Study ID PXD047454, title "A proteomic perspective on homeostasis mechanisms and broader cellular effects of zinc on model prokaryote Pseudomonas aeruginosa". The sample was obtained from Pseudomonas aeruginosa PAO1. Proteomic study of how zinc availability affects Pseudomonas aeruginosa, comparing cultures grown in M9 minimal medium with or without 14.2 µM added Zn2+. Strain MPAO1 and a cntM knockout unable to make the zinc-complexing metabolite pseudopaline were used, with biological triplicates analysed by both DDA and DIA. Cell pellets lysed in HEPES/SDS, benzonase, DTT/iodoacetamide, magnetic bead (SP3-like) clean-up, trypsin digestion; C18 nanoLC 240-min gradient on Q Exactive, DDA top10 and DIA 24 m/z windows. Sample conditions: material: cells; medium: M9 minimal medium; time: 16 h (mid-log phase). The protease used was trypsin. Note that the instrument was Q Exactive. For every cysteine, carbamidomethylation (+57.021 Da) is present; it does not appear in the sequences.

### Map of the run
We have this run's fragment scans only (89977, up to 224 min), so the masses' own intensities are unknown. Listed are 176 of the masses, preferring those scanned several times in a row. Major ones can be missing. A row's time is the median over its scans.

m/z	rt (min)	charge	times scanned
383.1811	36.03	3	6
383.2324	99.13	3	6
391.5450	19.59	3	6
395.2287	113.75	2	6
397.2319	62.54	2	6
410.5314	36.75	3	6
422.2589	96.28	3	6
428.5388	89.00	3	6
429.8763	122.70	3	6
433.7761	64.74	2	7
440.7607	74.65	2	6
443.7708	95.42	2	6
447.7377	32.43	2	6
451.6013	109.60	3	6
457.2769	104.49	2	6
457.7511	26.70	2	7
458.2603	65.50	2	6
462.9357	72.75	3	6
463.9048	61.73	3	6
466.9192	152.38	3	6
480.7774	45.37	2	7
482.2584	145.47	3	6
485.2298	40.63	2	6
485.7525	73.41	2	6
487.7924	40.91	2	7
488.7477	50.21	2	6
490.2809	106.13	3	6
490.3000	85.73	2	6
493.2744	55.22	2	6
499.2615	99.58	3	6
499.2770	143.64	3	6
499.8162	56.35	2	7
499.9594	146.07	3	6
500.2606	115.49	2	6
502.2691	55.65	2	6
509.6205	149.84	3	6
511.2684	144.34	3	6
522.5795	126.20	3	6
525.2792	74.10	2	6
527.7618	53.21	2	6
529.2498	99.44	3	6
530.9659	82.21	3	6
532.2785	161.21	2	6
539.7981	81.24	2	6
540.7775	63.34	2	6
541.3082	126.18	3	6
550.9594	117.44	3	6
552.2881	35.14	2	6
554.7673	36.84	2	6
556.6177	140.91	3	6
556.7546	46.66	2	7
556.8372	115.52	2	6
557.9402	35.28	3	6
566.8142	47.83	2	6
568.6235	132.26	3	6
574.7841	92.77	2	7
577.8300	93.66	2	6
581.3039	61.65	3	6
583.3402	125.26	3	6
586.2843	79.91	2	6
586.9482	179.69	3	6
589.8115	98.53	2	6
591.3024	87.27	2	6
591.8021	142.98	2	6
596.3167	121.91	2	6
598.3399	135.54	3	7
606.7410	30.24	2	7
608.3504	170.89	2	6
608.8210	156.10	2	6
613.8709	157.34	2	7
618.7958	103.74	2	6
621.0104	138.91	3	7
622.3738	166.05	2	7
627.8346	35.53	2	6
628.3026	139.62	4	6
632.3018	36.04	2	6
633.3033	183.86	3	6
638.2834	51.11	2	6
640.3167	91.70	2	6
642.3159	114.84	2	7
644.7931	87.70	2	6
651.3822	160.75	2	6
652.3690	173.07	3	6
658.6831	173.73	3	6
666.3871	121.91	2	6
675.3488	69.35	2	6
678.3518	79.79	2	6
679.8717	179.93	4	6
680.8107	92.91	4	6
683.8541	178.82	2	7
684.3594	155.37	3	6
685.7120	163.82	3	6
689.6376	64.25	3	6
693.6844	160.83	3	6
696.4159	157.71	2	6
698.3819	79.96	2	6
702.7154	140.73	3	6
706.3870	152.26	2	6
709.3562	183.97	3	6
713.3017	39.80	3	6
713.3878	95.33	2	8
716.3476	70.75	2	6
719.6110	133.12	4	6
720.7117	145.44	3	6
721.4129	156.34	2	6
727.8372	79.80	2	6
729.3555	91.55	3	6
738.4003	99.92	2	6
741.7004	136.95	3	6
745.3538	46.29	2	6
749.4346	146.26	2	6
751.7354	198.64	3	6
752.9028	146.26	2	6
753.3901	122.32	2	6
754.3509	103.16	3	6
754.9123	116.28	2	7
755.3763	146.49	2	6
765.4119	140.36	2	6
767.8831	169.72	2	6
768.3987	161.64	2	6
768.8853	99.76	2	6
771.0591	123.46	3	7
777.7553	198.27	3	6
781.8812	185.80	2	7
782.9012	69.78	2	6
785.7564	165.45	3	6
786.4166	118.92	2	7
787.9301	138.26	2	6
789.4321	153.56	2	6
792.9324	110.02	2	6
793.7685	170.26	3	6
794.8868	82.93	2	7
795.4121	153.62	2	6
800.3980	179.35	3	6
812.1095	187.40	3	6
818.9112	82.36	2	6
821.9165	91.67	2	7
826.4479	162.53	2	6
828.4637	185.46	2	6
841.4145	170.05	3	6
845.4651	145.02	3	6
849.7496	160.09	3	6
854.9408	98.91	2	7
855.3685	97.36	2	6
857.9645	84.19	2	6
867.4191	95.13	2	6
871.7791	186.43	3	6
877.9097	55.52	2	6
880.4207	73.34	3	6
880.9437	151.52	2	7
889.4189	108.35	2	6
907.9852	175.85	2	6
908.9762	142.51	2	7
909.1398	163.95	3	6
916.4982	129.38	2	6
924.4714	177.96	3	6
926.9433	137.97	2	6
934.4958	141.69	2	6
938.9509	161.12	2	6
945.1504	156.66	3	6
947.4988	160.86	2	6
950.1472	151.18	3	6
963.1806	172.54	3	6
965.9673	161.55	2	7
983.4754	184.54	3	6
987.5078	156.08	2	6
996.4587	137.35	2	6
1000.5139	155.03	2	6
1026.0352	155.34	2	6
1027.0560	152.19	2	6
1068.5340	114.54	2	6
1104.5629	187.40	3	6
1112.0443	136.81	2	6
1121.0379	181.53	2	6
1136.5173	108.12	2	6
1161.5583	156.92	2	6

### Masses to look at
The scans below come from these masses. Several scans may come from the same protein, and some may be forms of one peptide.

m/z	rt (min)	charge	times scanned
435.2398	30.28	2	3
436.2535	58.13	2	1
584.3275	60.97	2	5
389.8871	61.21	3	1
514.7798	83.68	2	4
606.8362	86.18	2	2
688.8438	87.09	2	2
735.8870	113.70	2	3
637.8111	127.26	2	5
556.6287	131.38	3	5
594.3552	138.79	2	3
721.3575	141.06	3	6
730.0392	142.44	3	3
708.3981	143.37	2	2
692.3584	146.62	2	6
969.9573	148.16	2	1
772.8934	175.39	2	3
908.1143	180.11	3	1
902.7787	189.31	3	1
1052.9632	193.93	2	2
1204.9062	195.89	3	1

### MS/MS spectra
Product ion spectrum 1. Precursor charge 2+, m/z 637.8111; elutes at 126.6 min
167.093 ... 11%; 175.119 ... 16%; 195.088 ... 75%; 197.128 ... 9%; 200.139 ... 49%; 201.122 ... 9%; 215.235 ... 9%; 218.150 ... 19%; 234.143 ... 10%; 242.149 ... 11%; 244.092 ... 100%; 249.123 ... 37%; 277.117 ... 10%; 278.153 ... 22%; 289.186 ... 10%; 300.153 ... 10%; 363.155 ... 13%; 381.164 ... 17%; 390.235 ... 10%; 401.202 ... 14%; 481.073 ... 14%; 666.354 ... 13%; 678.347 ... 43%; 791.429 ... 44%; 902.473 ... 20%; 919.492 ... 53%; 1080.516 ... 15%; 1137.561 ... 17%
Top hit: HGWLDFETAAK
Estimated confidence: 0.99
Other possibilities: n/a
Protein: Serine--tRNA ligase (serS, Q9I0M6)
Peak labels: a2+ 167.093; b2+ 195.088; y2-H2O+ 200.139; y2-NH3+ 201.122; y2+ 218.150; y3+ 289.186; b3-H2O+ 363.155; b3+ 381.164; y4+ 390.235; y6+ 666.354; y9+ 1080.516; y10+ 1137.561
Further peaks fit a co-eluting peptide: GGEIQITDALMK [z=2] - b3+ 244.092; y2+ 278.153; y6+ 678.347; y7+ 791.429; y8+ 919.492

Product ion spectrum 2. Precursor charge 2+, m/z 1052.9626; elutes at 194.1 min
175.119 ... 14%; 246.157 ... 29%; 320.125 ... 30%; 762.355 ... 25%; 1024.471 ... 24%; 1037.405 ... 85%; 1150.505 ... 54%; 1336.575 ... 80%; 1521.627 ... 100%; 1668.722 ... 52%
Top hit: YSSVFGQWLCDMAAQDAR
Estimated confidence: 0.90
Other possibilities: n/a
Protein: 1-deoxy-D-xylulose-5-phosphate synthase (dxs, Q9KGU7)
Peak labels: y1+ 175.119; y2+ 246.157; b3-H2O+ 320.125; y7+ 762.355; y9+ 1037.405; y10+ 1150.505; y11+ 1336.575; y14+ 1668.722

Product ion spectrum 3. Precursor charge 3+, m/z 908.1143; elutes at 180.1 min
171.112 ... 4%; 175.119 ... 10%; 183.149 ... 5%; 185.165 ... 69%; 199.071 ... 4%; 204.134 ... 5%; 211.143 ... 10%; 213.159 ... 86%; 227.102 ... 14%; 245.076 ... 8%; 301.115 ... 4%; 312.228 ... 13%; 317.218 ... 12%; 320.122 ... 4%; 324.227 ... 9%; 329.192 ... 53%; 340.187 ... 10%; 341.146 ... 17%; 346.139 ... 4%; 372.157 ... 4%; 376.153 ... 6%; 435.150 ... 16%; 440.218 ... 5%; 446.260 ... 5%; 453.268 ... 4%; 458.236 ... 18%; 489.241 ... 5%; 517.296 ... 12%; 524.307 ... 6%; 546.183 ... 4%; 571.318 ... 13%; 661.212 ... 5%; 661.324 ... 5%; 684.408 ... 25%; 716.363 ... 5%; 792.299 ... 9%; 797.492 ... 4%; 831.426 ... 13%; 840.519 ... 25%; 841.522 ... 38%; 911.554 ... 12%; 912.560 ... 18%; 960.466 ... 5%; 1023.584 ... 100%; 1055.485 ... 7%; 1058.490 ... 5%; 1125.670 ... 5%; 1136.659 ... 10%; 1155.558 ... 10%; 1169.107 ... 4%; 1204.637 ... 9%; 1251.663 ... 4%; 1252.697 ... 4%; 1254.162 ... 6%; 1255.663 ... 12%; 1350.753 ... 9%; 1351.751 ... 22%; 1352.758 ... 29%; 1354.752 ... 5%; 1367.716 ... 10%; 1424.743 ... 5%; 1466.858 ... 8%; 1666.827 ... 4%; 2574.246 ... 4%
Top hit: VEM[Oxidation]VQIVDPATSYEALEGLTANAER
Estimated confidence: 0.90
Other possibilities: n/a
Protein: Serine--tRNA ligase (serS, Q9I0M6)
Peak labels: y1+ 175.119; b3+ 376.153; y4+ 489.241; y6+ 661.324; b6+ 716.363; y8+ 831.426; y9+ 960.466
Further peaks fit a co-eluting peptide: EDFGDDLPEIILEPGR [z=2] - b2+ 245.076; y3+ 329.192; y4+ 458.236; y5+ 571.318; b7+ 792.299; y9+ 1023.584; y10+ 1136.659

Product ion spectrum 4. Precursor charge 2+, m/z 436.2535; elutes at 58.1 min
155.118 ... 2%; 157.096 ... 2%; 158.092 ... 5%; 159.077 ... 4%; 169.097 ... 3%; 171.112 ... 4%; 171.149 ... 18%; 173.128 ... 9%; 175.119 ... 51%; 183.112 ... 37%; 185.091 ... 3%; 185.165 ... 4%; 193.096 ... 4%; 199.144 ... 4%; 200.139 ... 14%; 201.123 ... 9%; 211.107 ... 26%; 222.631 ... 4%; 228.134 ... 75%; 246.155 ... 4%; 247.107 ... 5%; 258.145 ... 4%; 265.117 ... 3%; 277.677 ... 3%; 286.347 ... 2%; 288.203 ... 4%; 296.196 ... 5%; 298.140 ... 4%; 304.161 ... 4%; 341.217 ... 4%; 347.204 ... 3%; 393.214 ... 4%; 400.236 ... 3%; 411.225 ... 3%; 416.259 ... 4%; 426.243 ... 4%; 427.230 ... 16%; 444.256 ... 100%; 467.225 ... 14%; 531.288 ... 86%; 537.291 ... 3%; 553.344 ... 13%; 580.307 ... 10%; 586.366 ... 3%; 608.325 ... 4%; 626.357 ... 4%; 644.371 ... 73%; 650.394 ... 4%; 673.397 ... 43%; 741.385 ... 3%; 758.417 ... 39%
Top hit: LNLSPTAR
Estimated confidence: 0.99
Other possibilities: n/a
Protein: Tryptophan 2-monooxygenase (PA0421, Q9I692)
Peak labels: internal-SP-CO 157.096; y1-NH3+ 158.092; internal-LS-CO 173.128; y1+ 175.119; internal-LS-H2O 183.112; internal-SP 185.091; a2+ 200.139; internal-LS 201.123; b2-NH3+ 211.107; y4++ 222.631; b2+ 228.134; y2+ 246.155; b3+ 341.217; y3+ 347.204; b4-NH3+ 411.225; y4-H2O+ 426.243; y4-NH3+ 427.230; y4+ 444.256; y5+ 531.288; b6+ 626.357; y6+ 644.371; y7-NH3+ 741.385; y7+ 758.417

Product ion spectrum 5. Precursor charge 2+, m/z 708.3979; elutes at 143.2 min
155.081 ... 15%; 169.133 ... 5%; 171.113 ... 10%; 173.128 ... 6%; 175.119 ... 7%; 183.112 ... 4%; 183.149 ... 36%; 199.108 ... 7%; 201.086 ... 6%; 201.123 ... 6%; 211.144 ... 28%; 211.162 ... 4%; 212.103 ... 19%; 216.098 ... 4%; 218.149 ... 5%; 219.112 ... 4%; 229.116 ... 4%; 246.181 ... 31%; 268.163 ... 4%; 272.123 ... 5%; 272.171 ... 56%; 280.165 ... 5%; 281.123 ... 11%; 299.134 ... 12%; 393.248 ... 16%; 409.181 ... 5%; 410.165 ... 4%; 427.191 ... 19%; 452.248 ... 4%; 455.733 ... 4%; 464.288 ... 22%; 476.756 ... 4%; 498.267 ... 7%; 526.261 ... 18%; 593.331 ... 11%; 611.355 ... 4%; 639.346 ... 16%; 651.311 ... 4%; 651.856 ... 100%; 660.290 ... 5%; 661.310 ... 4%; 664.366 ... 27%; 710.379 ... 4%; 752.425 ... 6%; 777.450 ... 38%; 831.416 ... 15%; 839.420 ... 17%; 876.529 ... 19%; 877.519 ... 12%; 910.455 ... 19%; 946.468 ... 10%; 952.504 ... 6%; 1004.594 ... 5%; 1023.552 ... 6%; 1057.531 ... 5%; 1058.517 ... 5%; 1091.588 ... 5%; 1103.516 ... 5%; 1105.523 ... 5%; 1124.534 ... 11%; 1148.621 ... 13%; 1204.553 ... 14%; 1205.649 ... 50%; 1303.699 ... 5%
Top hit: LPGGSQVLAEAFVK
Estimated confidence: 0.99
Other possibilities: n/a
Protein: Tryptophan 2-monooxygenase (PA0421, Q9I692)
Peak labels: internal-PG 155.081; a2+ 183.149; internal-AE 201.086; b2+ 211.144; internal-PGG 212.103; internal-SQ 216.098; internal-AF 219.112; y2+ 246.181; b3+ 268.163; internal-AEA 272.123; internal-PGGS 299.134; y3+ 393.248; internal-PGGSQ 427.191; y4+ 464.288; internal-PGGSQV 526.261; y5+ 593.331; a7+ 611.355; b7+ 639.346; y13++ 651.856; y6+ 664.366; b8+ 752.425; y7+ 777.450; y8+ 876.529; b10+ 952.504; y9+ 1004.594; b11+ 1023.552; y11+ 1148.621; y12+ 1205.649

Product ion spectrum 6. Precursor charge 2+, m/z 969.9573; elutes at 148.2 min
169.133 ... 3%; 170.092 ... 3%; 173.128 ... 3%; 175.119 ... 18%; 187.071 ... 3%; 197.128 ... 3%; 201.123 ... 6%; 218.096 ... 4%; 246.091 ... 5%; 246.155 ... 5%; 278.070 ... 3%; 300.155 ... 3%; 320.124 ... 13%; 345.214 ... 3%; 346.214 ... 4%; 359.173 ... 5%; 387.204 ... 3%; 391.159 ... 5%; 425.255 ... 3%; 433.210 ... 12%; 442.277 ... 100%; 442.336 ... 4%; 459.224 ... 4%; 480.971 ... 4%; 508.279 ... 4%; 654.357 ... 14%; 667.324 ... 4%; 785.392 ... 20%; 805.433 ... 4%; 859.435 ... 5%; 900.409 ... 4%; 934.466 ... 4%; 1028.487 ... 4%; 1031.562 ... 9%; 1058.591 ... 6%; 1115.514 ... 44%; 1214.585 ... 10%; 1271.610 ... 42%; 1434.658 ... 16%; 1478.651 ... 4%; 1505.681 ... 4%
Top hit: unassigned
Several fragments fit a peptide of similar m/z: LGFDAYGVSQDMPDPVAR [z=2] - y1+ 175.119; y2+ 246.155; b4+ 433.210; y4+ 442.277; y6+ 654.357; y7+ 785.392; y9+ 1028.487; y10+ 1115.514; y11+ 1214.585; y12+ 1271.610

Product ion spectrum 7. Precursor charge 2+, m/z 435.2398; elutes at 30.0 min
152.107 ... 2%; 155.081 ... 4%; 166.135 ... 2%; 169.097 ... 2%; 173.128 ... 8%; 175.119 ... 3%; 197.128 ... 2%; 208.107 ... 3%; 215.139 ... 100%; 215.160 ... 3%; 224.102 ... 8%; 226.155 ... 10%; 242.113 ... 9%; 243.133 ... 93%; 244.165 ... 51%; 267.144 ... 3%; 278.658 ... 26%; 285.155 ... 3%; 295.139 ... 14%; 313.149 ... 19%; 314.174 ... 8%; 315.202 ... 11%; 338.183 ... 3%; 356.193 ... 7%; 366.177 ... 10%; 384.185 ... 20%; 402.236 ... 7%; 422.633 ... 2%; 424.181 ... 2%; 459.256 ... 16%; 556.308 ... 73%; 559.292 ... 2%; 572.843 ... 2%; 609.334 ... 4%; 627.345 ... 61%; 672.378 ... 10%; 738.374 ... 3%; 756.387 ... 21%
Top hit: LEAPGSAPK
Estimated confidence: 0.99
Other possibilities: n/a
Protein: 1-deoxy-D-xylulose-5-phosphate synthase (dxs, Q9KGU7)
Peak labels: internal-PG 155.081; internal-AP 169.097; a2+ 215.139; internal-PGS-H2O 224.102; y2-H2O+ 226.155; internal-PGS 242.113; b2+ 243.133; y2+ 244.165; y6++ 278.658; internal-APGS 313.149; b3+ 314.174; y3+ 315.202; y4+ 402.236; y5+ 459.256; y6+ 556.308; y7-H2O+ 609.334; y7+ 627.345; y8-H2O+ 738.374; y8+ 756.387

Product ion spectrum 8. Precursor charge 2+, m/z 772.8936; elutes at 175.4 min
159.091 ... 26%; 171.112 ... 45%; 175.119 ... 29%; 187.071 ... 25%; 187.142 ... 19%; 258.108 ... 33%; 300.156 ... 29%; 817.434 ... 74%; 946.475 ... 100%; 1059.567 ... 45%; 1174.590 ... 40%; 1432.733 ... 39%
Top hit: LGEADLETLADELR
Estimated confidence: 0.99
Other possibilities: n/a
Protein: 1-deoxy-D-xylulose-5-phosphate synthase (dxs, Q9KGU7)
Peak labels: b2+ 171.112; y1+ 175.119; internal-GE 187.071; internal-GEA 258.108; b3+ 300.156; y7+ 817.434; y8+ 946.475; y9+ 1059.567; y10+ 1174.590

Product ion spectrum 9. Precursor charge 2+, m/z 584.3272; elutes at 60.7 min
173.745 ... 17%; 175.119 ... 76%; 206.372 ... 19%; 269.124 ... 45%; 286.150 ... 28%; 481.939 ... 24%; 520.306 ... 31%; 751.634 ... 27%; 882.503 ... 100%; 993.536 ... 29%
Top hit: ERPATPLLDR
Estimated confidence: 0.60
Other possibilities: n/a
Protein: 1-deoxy-D-xylulose-5-phosphate synthase (dxs, Q9KGU7), if the peptide is right
Peak labels: y1+ 175.119; b2-NH3+ 269.124; b2+ 286.150; y8+ 882.503; b9+ 993.536

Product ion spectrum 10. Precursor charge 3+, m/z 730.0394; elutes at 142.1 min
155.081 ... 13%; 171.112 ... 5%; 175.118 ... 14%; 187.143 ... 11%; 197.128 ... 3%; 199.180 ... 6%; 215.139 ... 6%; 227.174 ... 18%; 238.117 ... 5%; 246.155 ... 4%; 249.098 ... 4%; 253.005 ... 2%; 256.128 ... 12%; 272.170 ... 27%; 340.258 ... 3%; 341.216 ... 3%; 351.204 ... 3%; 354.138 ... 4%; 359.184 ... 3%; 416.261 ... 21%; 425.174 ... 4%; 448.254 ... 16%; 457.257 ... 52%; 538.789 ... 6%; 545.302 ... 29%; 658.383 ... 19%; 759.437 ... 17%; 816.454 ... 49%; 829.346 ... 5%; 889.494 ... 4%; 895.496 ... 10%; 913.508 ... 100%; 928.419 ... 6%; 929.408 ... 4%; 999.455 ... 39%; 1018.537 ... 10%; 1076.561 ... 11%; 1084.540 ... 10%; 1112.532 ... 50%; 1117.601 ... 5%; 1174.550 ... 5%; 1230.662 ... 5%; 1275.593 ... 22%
Top hit: VAFAGEHTDALYPGTIEGALR
Estimated confidence: 0.99
Other possibilities: n/a
Protein: Tryptophan 2-monooxygenase (PA0421, Q9I692)
Peak labels: internal-PG 155.081; b2+ 171.112; y1+ 175.118; internal-TI-CO 187.143; internal-TI-H2O 197.128; internal-TI 215.139; internal-PGT-H2O 238.117; internal-PGT 256.128; internal-HTD 354.138; y4+ 416.261; internal-GEHT 425.174; y9-H2O++ 448.254; y9++ 457.257; y10++ 538.789; y5+ 545.302; y6+ 658.383; y7+ 759.437; y8+ 816.454; y9-H2O+ 895.496; y9+ 913.508; b9+ 928.419; b10+ 999.455; y10+ 1076.561; a11+ 1084.540; b11+ 1112.532; b12+ 1275.593

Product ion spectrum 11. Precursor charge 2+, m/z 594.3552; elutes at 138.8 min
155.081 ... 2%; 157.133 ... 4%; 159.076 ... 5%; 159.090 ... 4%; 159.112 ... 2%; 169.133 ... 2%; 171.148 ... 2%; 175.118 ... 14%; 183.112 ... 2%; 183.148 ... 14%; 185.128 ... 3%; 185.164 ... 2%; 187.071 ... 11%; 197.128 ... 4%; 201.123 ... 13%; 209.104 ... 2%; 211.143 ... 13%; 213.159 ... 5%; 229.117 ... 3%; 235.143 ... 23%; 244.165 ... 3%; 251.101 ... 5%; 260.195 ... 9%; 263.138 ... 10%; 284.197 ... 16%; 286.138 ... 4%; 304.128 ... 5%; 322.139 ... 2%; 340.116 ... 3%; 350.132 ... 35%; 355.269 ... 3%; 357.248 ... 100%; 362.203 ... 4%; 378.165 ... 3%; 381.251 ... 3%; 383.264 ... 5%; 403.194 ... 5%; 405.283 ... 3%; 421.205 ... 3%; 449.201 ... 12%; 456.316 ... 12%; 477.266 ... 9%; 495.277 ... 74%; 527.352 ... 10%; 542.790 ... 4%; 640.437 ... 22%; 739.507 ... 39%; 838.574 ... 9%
Top hit: ADYVVLAVPLK
Estimated confidence: 0.99
Other possibilities: n/a
Protein: Tryptophan 2-monooxygenase (PA0421, Q9I692)
Peak labels: internal-LA-CO 157.133; a2+ 159.076; internal-VP-CO 169.133; internal-PL-CO 183.148; internal-LA 185.128; internal-VL-CO 185.164; b2+ 187.071; internal-VP 197.128; internal-PL 211.143; internal-VL 213.159; internal-YV-CO 235.143; y2+ 260.195; internal-YV 263.138; internal-VLA 284.197; a3+ 322.139; b3+ 350.132; y3+ 357.248; internal-YVV 362.203; internal-DYV 378.165; internal-LAVP 381.251; internal-VVLA 383.264; a4+ 421.205; b4+ 449.201; y4+ 456.316; y5+ 527.352; y6+ 640.437; y7+ 739.507; y8+ 838.574

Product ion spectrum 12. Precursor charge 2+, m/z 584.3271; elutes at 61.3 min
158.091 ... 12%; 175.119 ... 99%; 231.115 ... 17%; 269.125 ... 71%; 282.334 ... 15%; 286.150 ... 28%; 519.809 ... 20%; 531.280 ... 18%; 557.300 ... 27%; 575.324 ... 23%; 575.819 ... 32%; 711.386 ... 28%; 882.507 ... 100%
Top hit: ERPATPLLDR
Estimated confidence: 0.90
Other possibilities: n/a
Protein: 1-deoxy-D-xylulose-5-phosphate synthase (dxs, Q9KGU7)
Peak labels: y1-NH3+ 158.091; y1+ 175.119; b2-NH3+ 269.125; b2+ 286.150; y9++ 519.809; prec-H2O++ 575.324; prec-NH3++ 575.819; y8+ 882.507

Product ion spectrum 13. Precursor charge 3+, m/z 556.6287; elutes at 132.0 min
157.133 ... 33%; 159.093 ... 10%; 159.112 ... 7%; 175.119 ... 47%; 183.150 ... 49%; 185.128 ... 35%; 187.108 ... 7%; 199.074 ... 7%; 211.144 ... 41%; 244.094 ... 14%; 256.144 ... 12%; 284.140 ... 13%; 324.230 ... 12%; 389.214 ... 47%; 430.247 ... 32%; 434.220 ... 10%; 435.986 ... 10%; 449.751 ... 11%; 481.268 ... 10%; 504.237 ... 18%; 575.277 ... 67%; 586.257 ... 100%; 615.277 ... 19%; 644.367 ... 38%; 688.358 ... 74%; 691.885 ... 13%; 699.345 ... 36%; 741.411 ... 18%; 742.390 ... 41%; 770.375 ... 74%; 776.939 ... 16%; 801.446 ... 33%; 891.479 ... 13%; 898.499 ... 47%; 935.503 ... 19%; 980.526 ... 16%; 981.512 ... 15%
Top hit: QRGEDIAPLLADVDR
Estimated confidence: 0.99
Other possibilities: n/a
Protein: Serine--tRNA ligase (serS, Q9I0M6)
Peak labels: internal-IA-CO 157.133; y1+ 175.119; internal-PL-CO 183.150; internal-IA 185.128; internal-PL 211.144; internal-PLL 324.230; y3+ 389.214; b8++ 434.220; y8++ 449.751; y4+ 504.237; y5+ 575.277; b5+ 586.257; y6+ 688.358; b6+ 699.345; b7+ 770.375; y7+ 801.446; y8+ 898.499; b9+ 980.526

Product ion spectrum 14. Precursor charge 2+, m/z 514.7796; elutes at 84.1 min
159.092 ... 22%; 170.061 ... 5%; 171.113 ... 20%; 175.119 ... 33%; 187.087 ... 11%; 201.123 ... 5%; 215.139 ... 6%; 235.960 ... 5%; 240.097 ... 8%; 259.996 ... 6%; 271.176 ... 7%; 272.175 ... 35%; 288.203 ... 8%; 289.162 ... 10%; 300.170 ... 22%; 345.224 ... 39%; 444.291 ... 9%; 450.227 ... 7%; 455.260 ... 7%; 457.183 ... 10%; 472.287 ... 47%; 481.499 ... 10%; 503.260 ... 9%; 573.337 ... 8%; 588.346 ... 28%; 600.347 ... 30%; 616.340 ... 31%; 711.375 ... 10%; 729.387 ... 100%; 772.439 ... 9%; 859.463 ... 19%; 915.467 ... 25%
Top hit: IWEQPLSR
Estimated confidence: 0.98
Other possibilities: n/a
Protein: Tryptophan 2-monooxygenase (PA0421, Q9I692)
Peak labels: immonium W 159.092; y1+ 175.119; internal-LS 201.123; a2+ 272.175; b2+ 300.170; y4-NH3+ 455.260; y4+ 472.287; y5+ 600.347; y6-H2O+ 711.375; y6+ 729.387; y7+ 915.467

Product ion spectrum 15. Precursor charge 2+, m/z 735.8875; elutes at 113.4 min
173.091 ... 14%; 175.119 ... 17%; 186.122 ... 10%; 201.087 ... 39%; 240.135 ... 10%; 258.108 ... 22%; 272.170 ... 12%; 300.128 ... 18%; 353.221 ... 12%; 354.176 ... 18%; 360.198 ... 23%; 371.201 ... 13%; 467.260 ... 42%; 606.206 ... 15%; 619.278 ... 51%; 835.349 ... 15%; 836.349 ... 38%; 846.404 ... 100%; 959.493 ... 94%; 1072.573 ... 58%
Top hit: GGANVLINLSGDNAR
Estimated confidence: 0.99
Other possibilities: n/a
Protein: Tryptophan 2-monooxygenase (PA0421, Q9I692)
Peak labels: y1+ 175.119; b4+ 300.128; y3+ 360.198; y6+ 619.278; y8+ 846.404; y9+ 959.493; y10+ 1072.573

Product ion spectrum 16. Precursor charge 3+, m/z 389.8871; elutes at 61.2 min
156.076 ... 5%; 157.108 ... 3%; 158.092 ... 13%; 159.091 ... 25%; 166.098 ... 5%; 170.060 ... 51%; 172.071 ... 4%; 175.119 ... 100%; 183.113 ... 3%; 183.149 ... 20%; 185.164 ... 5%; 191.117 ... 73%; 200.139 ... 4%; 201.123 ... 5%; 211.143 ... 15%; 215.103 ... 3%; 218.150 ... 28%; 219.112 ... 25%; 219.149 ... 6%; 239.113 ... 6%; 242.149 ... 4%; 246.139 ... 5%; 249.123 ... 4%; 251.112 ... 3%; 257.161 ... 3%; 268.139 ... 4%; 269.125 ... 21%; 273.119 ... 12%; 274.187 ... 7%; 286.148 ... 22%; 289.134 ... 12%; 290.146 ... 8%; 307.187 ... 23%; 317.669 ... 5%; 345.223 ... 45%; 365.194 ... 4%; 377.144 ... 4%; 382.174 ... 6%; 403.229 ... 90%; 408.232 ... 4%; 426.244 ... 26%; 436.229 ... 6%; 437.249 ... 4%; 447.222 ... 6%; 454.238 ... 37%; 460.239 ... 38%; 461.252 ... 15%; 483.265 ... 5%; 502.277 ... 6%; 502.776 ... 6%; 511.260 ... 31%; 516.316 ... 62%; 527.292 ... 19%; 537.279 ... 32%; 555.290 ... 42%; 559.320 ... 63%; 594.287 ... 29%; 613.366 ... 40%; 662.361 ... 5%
Top hit: ERPATPLLDR
Estimated confidence: 0.99
Other possibilities: n/a
Protein: 1-deoxy-D-xylulose-5-phosphate synthase (dxs, Q9KGU7)
Peak labels: y1-H2O+ 157.108; y1-NH3+ 158.092; y1+ 175.119; internal-PL-CO 183.149; internal-PL 211.143; b4-NH3++ 219.112; b2-H2O+ 268.139; b2-NH3+ 269.125; y2-NH3+ 273.119; b2+ 286.148; y2+ 290.146; y5++ 307.187; b6-H2O++ 317.669; b3-H2O+ 365.194; y3+ 403.229; a4+ 426.244; b4-H2O+ 436.229; b4+ 454.238; y4+ 516.316; a5+ 527.292; b5-H2O+ 537.279; b5+ 555.290; y5+ 613.366

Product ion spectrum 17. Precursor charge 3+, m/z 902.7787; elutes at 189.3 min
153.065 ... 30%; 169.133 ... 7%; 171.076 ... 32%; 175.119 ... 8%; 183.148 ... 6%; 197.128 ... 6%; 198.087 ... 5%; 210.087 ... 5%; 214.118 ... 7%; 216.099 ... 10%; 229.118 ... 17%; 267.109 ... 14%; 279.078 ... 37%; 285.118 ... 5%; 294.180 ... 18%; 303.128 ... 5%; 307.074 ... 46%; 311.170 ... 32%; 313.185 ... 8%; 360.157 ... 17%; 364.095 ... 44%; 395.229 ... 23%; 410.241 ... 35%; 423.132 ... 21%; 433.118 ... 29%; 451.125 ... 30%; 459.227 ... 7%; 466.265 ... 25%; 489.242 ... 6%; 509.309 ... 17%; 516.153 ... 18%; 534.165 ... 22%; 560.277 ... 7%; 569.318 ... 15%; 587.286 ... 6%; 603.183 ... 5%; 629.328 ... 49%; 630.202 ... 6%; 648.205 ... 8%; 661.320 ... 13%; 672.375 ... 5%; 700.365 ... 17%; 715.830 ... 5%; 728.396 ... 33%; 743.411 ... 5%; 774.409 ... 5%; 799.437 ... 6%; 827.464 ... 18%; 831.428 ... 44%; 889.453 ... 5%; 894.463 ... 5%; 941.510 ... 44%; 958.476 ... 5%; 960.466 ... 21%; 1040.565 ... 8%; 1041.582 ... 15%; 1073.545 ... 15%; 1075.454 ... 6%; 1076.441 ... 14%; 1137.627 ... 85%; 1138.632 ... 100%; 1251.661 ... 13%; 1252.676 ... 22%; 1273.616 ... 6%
Against scan 3, this peptide measures about 16.01 Da lighter. Recurring here: scan 3's y1+, y4+, y6+, y8+ and y9+. Moved by the same mass: scan 3's b6+ to 700.365.
Top hit: VEMVQIVDPATSYEALEGLTANAER
Estimated confidence: 0.99
Other possibilities: n/a
Protein: Serine--tRNA ligase (serS, Q9I0M6)
Peak labels: y1+ 175.119; b2+ 229.118; b3+ 360.157; b4+ 459.227; y4+ 489.242; y5+ 560.277; b5+ 587.286; y6+ 661.320; a6+ 672.375; b6+ 700.365; y7+ 774.409; b7+ 799.437; y8+ 831.428; y9+ 960.466; y10+ 1073.545; y12+ 1273.616

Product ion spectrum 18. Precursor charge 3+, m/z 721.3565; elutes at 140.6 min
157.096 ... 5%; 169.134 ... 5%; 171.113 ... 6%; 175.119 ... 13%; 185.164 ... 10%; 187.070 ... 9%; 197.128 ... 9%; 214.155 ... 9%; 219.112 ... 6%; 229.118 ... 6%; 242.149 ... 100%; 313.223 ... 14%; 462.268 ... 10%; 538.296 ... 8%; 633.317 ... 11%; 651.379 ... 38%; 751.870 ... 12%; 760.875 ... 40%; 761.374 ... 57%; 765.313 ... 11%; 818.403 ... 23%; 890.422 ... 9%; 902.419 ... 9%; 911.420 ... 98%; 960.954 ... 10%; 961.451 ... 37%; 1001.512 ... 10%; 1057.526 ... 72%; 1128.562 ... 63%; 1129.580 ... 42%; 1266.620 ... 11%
Top hit: AGLVGEDGPTHAGSFDISYLR
Estimated confidence: 0.99
Other possibilities: n/a
Protein: 1-deoxy-D-xylulose-5-phosphate synthase (dxs, Q9KGU7)
Peak labels: internal-VG 157.096; internal-GL 171.113; y1+ 175.119; internal-GE 187.070; a3+ 214.155; internal-DI 229.118; b3+ 242.149; y4+ 538.296; y11++ 633.317; y5+ 651.379; y14-H2O++ 751.870; y14++ 760.875; y14++ iso1 761.374; y17-H2O++ 902.419; y17++ 911.420; y18++ 960.954; y9+ 1057.526; y10+ 1128.562

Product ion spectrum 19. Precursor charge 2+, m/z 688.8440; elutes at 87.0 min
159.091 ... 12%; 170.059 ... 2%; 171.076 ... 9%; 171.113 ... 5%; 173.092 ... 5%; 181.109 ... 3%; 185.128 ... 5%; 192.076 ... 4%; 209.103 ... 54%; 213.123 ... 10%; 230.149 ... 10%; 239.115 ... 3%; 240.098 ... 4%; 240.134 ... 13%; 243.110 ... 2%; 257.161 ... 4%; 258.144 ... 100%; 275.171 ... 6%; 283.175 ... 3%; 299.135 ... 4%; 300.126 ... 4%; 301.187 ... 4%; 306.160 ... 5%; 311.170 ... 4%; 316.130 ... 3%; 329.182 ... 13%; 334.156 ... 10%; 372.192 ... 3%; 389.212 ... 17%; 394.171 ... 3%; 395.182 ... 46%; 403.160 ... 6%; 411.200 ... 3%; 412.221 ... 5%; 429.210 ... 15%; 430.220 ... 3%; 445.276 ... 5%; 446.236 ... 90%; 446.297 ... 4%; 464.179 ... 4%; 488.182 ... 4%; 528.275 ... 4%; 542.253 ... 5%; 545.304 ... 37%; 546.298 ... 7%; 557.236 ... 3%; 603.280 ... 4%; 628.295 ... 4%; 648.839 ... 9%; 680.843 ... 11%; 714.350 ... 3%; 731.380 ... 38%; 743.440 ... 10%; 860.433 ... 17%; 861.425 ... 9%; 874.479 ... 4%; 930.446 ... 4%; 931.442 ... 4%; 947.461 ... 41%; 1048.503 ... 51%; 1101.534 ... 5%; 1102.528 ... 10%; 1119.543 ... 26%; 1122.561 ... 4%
Top hit: SGLATSEWVGNQK
Estimated confidence: 0.99
Other possibilities: n/a
Protein: Tryptophan 2-monooxygenase (PA0421, Q9I692)
Peak labels: immonium W 159.091; internal-GL 171.113; internal-AT 173.092; internal-LA 185.128; a3+ 230.149; b3-H2O+ 240.134; internal-NQ 243.110; y2-H2O+ 257.161; b3+ 258.144; y2+ 275.171; a4+ 301.187; b4-H2O+ 311.170; internal-EW 316.130; b4+ 329.182; y3-NH3+ 372.192; y3+ 389.212; internal-SEW 403.160; b5-H2O+ 412.221; y4-NH3+ 429.210; y4+ 446.236; y5-NH3+ 528.275; y5+ 545.304; b7-H2O+ 628.295; y6-NH3+ 714.350; y6+ 731.380; y7+ 860.433; b9+ 931.442; y8+ 947.461; y9+ 1048.503; y10-H2O+ 1101.534; y10+ 1119.543
Further peaks fit a co-eluting peptide: QQM[Oxidation]TMANIGAGLK [z=2] - y5+ 445.276; y8+ 743.440; y9+ 874.479; y11+ 1122.561

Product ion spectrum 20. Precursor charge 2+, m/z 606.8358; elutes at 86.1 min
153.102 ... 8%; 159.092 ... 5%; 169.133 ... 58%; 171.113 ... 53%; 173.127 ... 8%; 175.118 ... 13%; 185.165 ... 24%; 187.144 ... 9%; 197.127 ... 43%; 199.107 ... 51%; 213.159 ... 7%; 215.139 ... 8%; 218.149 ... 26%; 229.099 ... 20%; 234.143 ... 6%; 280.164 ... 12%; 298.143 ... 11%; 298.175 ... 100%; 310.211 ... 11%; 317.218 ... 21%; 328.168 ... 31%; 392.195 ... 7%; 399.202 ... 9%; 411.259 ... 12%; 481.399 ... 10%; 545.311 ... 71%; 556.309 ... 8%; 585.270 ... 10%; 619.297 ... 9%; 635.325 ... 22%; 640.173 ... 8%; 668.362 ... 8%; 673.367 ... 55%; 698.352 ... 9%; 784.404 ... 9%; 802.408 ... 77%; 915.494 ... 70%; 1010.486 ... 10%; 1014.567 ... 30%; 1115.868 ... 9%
Top hit: TPVIEGAPMVAK
Estimated confidence: 0.99
Other possibilities: n/a
Protein: Tryptophan 2-monooxygenase (PA0421, Q9I692)
Peak labels: internal-PV-CO 169.133; a2+ 171.113; internal-VI-CO 185.165; internal-PV 197.127; b2+ 199.107; internal-VI 213.159; y2+ 218.149; internal-PM 229.099; b3-H2O+ 280.164; b3+ 298.175; internal-PVI 310.211; y3+ 317.218; internal-PMV 328.168; internal-APMV 399.202; b4+ 411.259; y5+ 545.311; y11++ 556.309; b7+ 668.362; y7+ 673.367; y8-H2O+ 784.404; y8+ 802.408; y9+ 915.494; y10+ 1014.567

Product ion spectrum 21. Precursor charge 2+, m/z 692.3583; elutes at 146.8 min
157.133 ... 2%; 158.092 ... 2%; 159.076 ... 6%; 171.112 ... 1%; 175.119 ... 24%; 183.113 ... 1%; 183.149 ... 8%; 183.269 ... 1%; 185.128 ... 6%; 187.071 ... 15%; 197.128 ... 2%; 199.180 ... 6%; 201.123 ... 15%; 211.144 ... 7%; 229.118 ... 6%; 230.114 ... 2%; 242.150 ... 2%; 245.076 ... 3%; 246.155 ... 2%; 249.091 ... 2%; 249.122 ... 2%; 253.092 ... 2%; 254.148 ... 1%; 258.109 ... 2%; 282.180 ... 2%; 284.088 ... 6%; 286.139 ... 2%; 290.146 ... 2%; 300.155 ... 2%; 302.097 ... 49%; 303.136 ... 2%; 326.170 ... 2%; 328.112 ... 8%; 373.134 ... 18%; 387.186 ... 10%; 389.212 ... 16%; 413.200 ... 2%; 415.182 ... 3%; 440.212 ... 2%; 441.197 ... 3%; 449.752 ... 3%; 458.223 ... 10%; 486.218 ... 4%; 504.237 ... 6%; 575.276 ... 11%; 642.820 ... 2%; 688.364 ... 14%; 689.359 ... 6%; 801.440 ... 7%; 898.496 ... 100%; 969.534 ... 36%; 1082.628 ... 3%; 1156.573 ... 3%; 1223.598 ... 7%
Relative to scan 13, the neutral mass is about 284.16 Da lighter. Shared peaks include that scan's y1+, y3+, y4+, y5+, y6+, y7+, y8+ and y8++. Shifted by that mass: scan 13's b5+ to 302.097 (b3+ here), b6+ to 415.182 (b4+ here), b7+ to 486.218 (b5+ here).
Top hit: GEDIAPLLADVDR
Estimated confidence: 0.99
Other possibilities: n/a
Protein: Serine--tRNA ligase (serS, Q9I0M6)
Peak labels: internal-IA-CO 157.133; y1-NH3+ 158.092; a2+ 159.076; y1+ 175.119; internal-PL-CO 183.149; internal-IA 185.128; b2+ 187.071; internal-DI-CO 201.123; internal-PL 211.144; internal-DI 229.118; internal-ED 245.076; internal-IAP 282.180; b3-H2O+ 284.088; internal-ADV 286.139; y2+ 290.146; internal-DIA 300.155; b3+ 302.097; a4+ 387.186; y3+ 389.212; b4+ 415.182; y8++ 449.752; a5+ 458.223; b5+ 486.218; y4+ 504.237; y5+ 575.276; y6+ 688.364; y7+ 801.440; y8+ 898.496; y9+ 969.534

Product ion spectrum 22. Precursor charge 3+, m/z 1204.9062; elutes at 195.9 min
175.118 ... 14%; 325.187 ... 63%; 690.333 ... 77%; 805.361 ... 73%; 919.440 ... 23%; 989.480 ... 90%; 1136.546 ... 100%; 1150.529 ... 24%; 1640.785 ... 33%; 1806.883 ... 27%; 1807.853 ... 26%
Top hit: FESTLDDLSASISDPLNPASSN[Deamidated]TLFALDQMNAAR
Estimated confidence: 0.30
Other possibilities: FESTLDDLSASISDPLN[Deamidated]PASSNTLFALDQMNAAR (0.15); FESTLDDLSASISDPLNPASSNTLFALDQMNAAR picked at isotope +1 (0.10)
Deamidation and a 13C precursor both add about 1 Da.
Protein: Tryptophan 2-monooxygenase (PA0421, Q9I692), if the peptide is right
Peak labels (first sequence): y1+ 175.118; internal-PLN 325.187; y6+ 690.333; y7+ 805.361; y9+ 989.480; y10+ 1136.546; y17+ 1807.853

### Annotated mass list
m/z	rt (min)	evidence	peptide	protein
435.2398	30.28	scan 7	LEAPGSAPK	dxs
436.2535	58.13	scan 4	LNLSPTAR	Tryptophan 2-monooxygenase (Q9I692)
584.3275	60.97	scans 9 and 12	ERPATPLLDR	dxs
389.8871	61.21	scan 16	ERPATPLLDR	dxs
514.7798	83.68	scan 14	IWEQPLSR	Tryptophan 2-monooxygenase (Q9I692)
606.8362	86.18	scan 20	TPVIEGAPMVAK	Tryptophan 2-monooxygenase (Q9I692)
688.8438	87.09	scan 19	SGLATSEWVGNQK	Tryptophan 2-monooxygenase (Q9I692)
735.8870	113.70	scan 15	GGANVLINLSGDNAR	Tryptophan 2-monooxygenase (Q9I692)
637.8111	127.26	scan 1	HGWLDFETAAK	serS
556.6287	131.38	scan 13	QRGEDIAPLLADVDR	serS
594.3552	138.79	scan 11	ADYVVLAVPLK	Tryptophan 2-monooxygenase (Q9I692)
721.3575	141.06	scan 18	AGLVGEDGPTHAGSFDISYLR	dxs
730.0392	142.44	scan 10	VAFAGEHTDALYPGTIEGALR	Tryptophan 2-monooxygenase (Q9I692)
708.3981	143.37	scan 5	LPGGSQVLAEAFVK	Tryptophan 2-monooxygenase (Q9I692)
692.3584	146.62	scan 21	GEDIAPLLADVDR	serS
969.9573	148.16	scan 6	unassigned	-
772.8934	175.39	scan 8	LGEADLETLADELR	dxs
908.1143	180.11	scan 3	VEM[Oxidation]VQIVDPATSYEALEGLTANAER	serS
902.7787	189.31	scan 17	VEMVQIVDPATSYEALEGLTANAER	serS
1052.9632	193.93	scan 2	YSSVFGQWLCDMAAQDAR	dxs
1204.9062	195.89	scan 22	FESTLDDLSASISDPLNPASSN[Deamidated]TLFALDQMNAAR (only a guess)	Tryptophan 2-monooxygenase (Q9I692), if the peptide is right

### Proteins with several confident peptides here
- Scans 1, 3, 13, 17 and 21: 4 peptides of Serine--tRNA ligase (serS, Q9I0M6). These scans cover residues 63-77, 146-156 and 286-310 of its 426 residues.
- Scans 2, 7, 8, 12, 16 and 18: 5 peptides of 1-deoxy-D-xylulose-5-phosphate synthase (dxs, Q9KGU7). These scans cover residues 11-20, 30-43, 311-319, 326-343 and 426-446 of its 627 residues. Scan 9 may belong here too.
- Scans 4, 5, 10, 11, 14, 15, 19 and 20: 8 peptides of Tryptophan 2-monooxygenase (PA0421, Q9I692). These scans cover residues 66-78, 170-177, 219-232, 264-274, 340-354, 415-443 and 460-471 of its 496 residues. Scan 22 may belong here too.